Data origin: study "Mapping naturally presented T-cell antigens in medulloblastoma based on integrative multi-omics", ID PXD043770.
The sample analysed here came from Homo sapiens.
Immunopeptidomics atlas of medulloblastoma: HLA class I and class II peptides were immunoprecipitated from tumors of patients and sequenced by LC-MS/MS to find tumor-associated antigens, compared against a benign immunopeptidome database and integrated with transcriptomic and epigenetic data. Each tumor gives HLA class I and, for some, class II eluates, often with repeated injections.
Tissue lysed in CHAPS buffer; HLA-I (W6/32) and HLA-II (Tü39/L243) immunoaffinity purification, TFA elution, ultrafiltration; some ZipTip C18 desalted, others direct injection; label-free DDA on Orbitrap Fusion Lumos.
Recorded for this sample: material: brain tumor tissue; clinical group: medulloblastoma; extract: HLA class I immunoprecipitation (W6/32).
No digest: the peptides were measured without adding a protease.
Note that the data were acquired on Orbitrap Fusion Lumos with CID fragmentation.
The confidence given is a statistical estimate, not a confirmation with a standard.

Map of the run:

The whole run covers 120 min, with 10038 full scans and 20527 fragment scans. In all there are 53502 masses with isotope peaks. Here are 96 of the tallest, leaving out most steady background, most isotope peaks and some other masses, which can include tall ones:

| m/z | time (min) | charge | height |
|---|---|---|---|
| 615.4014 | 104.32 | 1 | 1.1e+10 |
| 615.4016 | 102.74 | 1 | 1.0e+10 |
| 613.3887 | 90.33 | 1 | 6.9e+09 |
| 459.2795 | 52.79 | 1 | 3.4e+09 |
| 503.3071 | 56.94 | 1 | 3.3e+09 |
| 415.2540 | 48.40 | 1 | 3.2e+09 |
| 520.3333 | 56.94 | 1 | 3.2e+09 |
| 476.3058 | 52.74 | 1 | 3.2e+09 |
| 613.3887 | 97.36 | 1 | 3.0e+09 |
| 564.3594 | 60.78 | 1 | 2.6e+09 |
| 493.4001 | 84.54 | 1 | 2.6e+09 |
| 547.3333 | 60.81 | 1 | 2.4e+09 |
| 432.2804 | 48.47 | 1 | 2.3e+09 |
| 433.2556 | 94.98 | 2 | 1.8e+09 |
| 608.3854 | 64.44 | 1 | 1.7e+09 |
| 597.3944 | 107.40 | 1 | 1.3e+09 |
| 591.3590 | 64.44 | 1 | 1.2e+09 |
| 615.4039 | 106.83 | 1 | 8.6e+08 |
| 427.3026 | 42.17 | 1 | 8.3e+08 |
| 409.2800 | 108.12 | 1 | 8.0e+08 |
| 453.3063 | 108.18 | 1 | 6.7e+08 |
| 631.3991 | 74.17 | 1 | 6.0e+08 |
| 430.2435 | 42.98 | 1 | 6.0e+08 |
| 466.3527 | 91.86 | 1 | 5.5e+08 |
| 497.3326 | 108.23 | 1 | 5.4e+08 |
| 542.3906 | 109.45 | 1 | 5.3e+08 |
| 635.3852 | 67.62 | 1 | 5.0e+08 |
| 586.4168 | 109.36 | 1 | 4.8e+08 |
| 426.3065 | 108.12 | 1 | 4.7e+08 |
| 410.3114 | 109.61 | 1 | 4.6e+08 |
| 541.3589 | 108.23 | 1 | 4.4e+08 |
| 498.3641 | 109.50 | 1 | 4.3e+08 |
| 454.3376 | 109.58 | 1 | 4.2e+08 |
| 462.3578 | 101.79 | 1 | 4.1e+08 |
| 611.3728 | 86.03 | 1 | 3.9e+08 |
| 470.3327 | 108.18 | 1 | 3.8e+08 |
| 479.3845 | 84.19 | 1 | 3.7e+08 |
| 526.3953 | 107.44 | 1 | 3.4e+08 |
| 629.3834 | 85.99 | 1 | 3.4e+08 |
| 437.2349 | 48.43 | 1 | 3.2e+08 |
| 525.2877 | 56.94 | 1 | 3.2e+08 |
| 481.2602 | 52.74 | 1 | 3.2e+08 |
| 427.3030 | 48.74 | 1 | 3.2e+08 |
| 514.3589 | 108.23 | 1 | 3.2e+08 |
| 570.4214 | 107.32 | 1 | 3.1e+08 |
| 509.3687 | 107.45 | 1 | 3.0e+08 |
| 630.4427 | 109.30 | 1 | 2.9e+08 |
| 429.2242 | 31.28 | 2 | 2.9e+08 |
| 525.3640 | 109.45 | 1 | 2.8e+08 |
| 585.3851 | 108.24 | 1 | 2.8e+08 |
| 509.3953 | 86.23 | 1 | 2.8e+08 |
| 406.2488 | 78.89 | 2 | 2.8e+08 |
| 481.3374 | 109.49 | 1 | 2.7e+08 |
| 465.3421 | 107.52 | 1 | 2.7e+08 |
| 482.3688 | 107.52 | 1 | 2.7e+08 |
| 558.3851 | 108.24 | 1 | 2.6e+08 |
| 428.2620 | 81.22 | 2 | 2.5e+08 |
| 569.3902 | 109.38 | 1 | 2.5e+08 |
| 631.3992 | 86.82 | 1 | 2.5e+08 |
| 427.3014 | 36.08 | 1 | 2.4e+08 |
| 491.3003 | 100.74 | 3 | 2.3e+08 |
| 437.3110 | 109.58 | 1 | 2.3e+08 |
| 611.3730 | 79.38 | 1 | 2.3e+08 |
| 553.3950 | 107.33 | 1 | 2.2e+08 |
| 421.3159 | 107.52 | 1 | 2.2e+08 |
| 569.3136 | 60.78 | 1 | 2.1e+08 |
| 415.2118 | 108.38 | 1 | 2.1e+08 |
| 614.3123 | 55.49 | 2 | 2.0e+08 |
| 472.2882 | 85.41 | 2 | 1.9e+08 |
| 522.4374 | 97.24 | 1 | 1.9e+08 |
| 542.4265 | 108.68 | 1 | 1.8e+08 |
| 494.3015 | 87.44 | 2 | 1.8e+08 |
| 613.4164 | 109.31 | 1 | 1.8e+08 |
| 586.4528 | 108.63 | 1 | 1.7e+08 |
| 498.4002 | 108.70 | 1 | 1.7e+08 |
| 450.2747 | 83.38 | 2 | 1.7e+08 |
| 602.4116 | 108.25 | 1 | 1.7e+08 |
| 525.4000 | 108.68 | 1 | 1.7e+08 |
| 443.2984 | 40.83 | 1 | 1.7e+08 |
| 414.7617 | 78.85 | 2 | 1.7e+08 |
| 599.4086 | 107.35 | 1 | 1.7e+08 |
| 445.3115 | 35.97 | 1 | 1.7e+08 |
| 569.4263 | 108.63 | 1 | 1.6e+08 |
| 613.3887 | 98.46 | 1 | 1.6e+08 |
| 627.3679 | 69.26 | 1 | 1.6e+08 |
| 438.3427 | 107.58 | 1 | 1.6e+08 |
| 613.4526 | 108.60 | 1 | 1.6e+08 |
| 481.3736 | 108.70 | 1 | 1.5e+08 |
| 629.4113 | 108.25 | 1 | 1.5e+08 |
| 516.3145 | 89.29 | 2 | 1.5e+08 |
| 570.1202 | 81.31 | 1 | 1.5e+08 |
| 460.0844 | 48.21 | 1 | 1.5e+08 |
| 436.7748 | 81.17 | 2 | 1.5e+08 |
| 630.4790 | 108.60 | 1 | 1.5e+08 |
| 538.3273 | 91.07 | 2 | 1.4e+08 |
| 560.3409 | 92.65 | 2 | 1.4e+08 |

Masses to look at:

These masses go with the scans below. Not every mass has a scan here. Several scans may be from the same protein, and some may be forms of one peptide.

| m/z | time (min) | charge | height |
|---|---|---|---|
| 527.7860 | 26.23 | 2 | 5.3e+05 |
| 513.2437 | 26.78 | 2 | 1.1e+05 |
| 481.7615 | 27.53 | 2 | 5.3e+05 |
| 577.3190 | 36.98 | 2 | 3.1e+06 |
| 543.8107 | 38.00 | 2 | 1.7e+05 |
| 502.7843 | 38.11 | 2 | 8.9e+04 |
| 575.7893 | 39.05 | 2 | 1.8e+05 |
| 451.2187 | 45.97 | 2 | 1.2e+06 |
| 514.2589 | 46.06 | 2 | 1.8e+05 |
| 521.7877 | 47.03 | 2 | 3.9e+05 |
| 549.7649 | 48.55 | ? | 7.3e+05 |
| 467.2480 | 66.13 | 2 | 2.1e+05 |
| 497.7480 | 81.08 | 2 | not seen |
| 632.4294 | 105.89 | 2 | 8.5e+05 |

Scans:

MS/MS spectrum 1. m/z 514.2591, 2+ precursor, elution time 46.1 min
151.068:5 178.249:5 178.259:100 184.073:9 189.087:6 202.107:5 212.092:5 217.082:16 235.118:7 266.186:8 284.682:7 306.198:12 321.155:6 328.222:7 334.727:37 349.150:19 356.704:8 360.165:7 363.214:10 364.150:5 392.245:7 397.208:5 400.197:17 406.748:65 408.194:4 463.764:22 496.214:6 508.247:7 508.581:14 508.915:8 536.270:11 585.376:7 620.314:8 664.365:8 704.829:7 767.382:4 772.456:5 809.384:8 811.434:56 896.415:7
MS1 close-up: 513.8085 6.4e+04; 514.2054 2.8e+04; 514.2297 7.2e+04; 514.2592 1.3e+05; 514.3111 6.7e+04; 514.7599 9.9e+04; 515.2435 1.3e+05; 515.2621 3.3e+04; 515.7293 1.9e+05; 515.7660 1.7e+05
Peak labels:
mz,ion
536.270,y5
664.365,y6 +K
811.434,y7 +F
217.082,b2 +SE
364.150,b3 +F
809.384,b7
896.415,b8 +S
189.087,a2
Best match: SEFKPGYSL, probability 99%
From: Probable G-protein coupled receptor 34 (GPR34, Q9UPC5)

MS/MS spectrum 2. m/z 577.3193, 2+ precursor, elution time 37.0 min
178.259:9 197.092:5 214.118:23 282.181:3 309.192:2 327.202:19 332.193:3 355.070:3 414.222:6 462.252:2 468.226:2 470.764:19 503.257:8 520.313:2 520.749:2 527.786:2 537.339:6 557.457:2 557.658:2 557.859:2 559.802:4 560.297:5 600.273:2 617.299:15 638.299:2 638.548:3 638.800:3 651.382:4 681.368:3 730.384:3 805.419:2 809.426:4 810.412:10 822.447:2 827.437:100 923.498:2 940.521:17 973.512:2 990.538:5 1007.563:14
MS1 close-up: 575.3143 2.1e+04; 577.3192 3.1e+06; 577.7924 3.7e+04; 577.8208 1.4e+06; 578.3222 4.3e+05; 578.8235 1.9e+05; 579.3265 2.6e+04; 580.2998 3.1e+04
Peak labels:
mz,ion
332.193,y3 +GKQ
503.257,y5 +GN
617.299,y6 +N
730.384,y7 +I
827.437,y8 +P
414.222,y8++
940.521,y9 +L
470.764,y9++
527.786,y10++ +N
214.118,b2 +VN
327.202,b3 +L
537.339,b5 +PI
651.382,b6 +N
822.447,b8 +GN
1007.563,b10 +GK
600.273,y6-NH3
810.412,y8-NH3
923.498,y9-NH3
462.252,y9-NH3++
197.092,b2-NH3
309.192,b3-H2O
520.313,b5-NH3
805.419,b8-NH3
990.538,b10-NH3
Best match: VNLPINGNGKQ, probability 99%
From: Glutathione S-transferase P (GSTP1, P09211)

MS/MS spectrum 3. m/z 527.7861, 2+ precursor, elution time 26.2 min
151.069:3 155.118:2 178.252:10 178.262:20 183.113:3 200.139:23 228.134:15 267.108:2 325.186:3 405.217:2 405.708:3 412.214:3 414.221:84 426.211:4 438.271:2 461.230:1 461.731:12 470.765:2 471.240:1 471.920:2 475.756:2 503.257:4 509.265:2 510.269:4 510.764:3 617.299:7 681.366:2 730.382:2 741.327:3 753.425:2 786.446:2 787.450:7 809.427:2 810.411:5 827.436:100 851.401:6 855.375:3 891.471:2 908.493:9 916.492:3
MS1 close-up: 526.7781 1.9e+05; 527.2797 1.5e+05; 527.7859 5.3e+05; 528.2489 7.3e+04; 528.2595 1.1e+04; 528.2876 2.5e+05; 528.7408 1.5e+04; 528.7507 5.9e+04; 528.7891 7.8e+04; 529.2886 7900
Against scan 2, the neutral mass is about 99.07 Da lighter. Shared peaks include scan 2's y5, y6, y7, y8, y8++ and y9++. Shifted by that mass: that scan's b3 to 228.134 (b2 here), b5 to 438.271 (b4 here), b10 to 908.493 (b9 here).
Peak labels:
mz,ion
503.257,y5
617.299,y6 +N
730.382,y7 +I
827.436,y8 +P
414.221,y8++
470.765,y9++ +L
228.134,b2 +NL
325.186,b3 +P
438.271,b4 +I
908.493,b9
810.411,y8-NH3
405.708,y8-NH3++
891.471,b9-NH3
200.139,a2
Best match: NLPINGNGKQ, probability 99%
From: Glutathione S-transferase P (GSTP1, P09211)

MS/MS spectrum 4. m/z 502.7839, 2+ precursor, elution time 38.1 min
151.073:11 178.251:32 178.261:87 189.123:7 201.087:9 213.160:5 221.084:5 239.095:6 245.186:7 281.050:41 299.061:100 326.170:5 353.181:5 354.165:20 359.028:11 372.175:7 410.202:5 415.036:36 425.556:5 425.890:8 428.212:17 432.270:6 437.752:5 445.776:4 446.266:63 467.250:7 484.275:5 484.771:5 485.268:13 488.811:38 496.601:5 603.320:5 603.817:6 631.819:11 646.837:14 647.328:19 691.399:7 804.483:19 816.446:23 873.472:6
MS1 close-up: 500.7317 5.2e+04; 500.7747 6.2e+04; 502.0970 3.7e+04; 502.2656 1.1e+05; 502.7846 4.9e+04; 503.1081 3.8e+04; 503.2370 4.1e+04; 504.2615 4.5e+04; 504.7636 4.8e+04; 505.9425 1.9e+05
Peak labels:
mz,ion
189.123,y2 +GL
691.399,y7
804.483,y8 +L
201.087,b2 +AE
816.446,b8
873.472,b9 +G
Best match: AELKSSTVGL, probability 90%
From: Protein FAM50A (FAM50A, Q14320) (or a close relative)

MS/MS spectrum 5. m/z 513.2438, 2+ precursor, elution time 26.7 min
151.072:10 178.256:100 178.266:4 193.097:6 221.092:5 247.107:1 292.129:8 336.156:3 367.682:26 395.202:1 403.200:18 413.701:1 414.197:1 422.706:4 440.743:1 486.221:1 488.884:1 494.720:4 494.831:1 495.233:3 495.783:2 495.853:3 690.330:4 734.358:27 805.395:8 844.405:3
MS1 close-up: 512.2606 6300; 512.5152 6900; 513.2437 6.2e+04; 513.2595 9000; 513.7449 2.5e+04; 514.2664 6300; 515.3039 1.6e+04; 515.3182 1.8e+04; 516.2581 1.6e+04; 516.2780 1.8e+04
Peak labels:
mz,ion
395.202,y3 +GRY
734.358,y6 +PNQ
367.682,y6++
805.395,y7 +A
403.200,y7++
221.092,b2 +GY
292.129,b3 +A
844.405,b8
422.706,b8++
413.701,b8-H2O++
414.197,b8-NH3++
193.097,a2
Best match: GYAPNQGRY, probability 95%
From: Lipoma-preferred partner (LPP, Q93052)

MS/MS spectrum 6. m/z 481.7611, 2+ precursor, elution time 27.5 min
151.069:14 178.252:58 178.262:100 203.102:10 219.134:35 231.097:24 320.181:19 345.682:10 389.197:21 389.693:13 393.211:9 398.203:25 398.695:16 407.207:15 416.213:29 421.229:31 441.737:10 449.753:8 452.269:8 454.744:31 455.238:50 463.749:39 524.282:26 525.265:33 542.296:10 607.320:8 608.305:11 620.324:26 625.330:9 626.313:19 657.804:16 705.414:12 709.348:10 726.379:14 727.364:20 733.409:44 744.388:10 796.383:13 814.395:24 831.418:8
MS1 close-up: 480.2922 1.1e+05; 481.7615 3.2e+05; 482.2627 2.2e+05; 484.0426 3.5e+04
Peak labels:
mz,ion
219.134,y2 +SL
320.181,y3 +T
421.229,y4 +T
705.414,y7 +KGV
542.296,b5
744.388,b7 +TT
831.418,b8 +S
416.213,b8++
524.282,b5-H2O
525.265,b5-NH3
625.330,b6-H2O
626.313,b6-NH3
726.379,b7-H2O
727.364,b7-NH3
814.395,b8-NH3
407.207,b8-H2O++
Best match: QEKGVTTSL, probability 99%
From: Rho GTPase-activating protein 29 (ARHGAP29, Q52LW3)

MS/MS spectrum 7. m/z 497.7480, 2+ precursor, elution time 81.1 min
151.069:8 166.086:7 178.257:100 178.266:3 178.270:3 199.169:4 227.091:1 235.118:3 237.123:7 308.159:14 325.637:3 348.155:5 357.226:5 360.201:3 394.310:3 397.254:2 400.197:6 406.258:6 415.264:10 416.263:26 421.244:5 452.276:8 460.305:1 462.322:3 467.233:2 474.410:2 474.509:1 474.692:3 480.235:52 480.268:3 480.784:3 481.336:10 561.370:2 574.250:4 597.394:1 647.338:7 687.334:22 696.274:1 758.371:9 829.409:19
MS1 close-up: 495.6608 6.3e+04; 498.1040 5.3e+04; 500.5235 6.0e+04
Peak labels:
mz,ion
166.086,y1 +F
237.123,y2 +A
308.159,y3 +A
421.244,y4 +L
647.338,y6 +PE
348.155,b3 +AEF
574.250,b5 +PE
687.334,b6 +L
758.371,b7 +A
829.409,b8 +A
Best match: AEFPELAAF, probability 99%
From: Uncharacterized protein KIAA1755 (KIAA1755, Q5JYT7)

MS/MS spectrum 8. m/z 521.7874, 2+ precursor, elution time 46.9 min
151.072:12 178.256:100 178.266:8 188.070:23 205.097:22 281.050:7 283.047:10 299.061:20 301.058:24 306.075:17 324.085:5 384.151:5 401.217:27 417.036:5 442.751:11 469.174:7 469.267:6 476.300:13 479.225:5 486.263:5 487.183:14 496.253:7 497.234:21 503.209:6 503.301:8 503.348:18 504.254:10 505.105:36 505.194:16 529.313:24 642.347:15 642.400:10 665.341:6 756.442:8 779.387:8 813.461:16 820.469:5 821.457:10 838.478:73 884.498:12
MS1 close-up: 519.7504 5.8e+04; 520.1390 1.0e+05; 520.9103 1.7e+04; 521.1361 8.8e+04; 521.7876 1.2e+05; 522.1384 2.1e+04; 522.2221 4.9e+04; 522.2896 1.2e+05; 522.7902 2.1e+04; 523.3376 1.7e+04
Peak labels:
mz,ion
205.097,y1 +W
401.217,y3 +PV
529.313,y4 +K
642.400,y5 +L
756.442,y6 +N
813.461,y7 +G
884.498,y8 +A
442.751,y8++
838.478,b9
384.151,b5-NH3
496.253,b6-H2O
497.234,b6-NH3
820.469,b9-H2O
821.457,b9-NH3
Best match: ASAGNLKPVW, probability 99%
From: Aldehyde dehydrogenase family 16 member A1 (ALDH16A1, Q8IZ83)

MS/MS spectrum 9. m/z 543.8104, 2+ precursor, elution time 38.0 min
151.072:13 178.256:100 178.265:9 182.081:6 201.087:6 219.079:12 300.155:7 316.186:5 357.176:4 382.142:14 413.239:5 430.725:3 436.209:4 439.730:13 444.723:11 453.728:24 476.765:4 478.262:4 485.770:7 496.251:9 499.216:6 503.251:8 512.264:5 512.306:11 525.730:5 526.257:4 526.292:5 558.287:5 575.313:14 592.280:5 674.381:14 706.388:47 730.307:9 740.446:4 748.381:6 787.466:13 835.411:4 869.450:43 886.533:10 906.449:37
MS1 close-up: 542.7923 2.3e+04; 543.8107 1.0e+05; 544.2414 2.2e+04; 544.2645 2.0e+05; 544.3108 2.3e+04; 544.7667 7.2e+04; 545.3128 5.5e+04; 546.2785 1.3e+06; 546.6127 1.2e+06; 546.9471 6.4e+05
Peak labels:
mz,ion
575.313,y5
674.381,y6 +V
787.466,y7 +L
886.533,y8 +V
201.087,b2 +AE
300.155,b3 +V
413.239,b4 +L
512.306,b5 +V
478.262,b9++
558.287,y5-NH3
Best match: AEVLVKSNNL, probability 99%
From: Histone-arginine methyltransferase CARM1 (CARM1, Q86X55)
Probable second peptide in the scan: AM(ox)YPIRSAY, charge 2, m/z 544.27; its peaks: y1 182.081, b2 219.079, b3 382.142, y4 496.251, b5 592.280, y6 706.388, b6 748.381, b7 835.411, y7 869.450, b8 906.449

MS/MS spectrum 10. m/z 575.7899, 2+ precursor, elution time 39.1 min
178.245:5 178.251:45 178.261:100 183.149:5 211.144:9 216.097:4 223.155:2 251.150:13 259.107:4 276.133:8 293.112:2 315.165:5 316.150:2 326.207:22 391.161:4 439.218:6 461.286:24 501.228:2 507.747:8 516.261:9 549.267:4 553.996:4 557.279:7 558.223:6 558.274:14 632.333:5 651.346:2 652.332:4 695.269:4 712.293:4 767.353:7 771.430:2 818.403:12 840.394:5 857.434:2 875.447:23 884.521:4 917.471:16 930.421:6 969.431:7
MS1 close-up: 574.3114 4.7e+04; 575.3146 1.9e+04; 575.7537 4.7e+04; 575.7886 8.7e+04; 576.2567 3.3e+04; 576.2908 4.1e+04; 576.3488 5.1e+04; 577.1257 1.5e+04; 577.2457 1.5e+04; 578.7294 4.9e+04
Peak labels:
mz,ion
875.447,y8
276.133,b2 +FQ
391.161,b3 +D
632.333,b5 +KL
818.403,b7 +GE
917.471,b8 +V
516.261,b9++ +N
216.097,y2-H2O
315.165,y3-H2O
316.150,y3-NH3
501.228,y5-H2O
857.434,y8-H2O
259.107,b2-NH3
507.747,b9-NH3++
Best match: FQDKLGEVNT, probability 99%
From: Apolipoprotein A-IV (APOA4, P06727)

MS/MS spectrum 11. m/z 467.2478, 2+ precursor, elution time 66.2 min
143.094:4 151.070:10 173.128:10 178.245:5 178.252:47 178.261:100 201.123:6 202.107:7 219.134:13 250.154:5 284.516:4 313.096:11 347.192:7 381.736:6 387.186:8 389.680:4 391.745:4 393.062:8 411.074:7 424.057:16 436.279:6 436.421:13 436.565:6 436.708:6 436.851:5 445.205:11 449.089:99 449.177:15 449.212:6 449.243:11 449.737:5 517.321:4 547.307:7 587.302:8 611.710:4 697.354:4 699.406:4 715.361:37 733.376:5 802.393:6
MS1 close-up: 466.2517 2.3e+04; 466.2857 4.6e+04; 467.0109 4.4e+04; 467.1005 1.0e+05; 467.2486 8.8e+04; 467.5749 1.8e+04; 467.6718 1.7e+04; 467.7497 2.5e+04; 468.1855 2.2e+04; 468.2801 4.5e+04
Peak labels:
mz,ion
219.134,y2 +SL
347.192,y3 +Q
547.307,y5 +SL
733.376,y7 +AD
201.123,b2 +SL
387.186,b4 +AD
587.302,b6 +SL
715.361,b7 +Q
802.393,b8 +S
697.354,b7-H2O
173.128,a2
Best match: SLADSLQSL, probability 98%
From: Rho GTPase-activating protein 29 (ARHGAP29, Q52LW3)

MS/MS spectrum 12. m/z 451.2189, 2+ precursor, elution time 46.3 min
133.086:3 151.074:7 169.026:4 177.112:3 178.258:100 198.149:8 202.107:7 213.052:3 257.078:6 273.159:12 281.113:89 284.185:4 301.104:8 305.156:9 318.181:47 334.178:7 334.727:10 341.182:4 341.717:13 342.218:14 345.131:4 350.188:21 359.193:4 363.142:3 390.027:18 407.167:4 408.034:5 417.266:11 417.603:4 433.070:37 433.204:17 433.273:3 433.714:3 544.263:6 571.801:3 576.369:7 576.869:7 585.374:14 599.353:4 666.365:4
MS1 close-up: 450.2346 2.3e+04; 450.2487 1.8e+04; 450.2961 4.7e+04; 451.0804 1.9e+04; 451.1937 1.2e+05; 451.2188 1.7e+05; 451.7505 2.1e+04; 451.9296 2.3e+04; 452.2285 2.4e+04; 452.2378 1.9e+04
Peak labels: nothing assigned
Best match: no peptide assigned

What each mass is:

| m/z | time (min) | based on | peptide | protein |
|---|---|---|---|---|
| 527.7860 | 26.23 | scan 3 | NLPINGNGKQ | GSTP1 |
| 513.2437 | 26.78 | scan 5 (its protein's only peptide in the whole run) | GYAPNQGRY | LPP (rests on one peptide) |
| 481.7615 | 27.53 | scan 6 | QEKGVTTSL | ARHGAP29 |
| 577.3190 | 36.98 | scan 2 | VNLPINGNGKQ | GSTP1 |
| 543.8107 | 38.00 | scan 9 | AEVLVKSNNL | CARM1 |
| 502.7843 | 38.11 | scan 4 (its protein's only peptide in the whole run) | AELKSSTVGL | FAM50A (or a close relative) (rests on one peptide) |
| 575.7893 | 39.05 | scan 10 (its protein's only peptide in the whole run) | FQDKLGEVNT | APOA4 (rests on one peptide) |
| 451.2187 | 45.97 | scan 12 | no label | - |
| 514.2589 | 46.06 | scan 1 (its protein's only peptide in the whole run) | SEFKPGYSL | GPR34 (rests on one peptide) |
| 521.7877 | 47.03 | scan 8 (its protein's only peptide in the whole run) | ASAGNLKPVW | ALDH16A1 (rests on one peptide) |
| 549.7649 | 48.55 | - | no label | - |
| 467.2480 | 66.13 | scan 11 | SLADSLQSL | ARHGAP29 |
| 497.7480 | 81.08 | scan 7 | AEFPELAAF | KIAA1755 |
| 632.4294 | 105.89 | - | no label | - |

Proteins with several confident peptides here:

- Scans 2 and 3: 2 peptides of Glutathione S-transferase P (GSTP1, P09211). These scans cover residues 200-210 of its 210 residues.
- Scans 6 and 11: 2 peptides of Rho GTPase-activating protein 29 (ARHGAP29, Q52LW3). These scans cover residues 442-450 and 1103-1111 of its 1261 residues.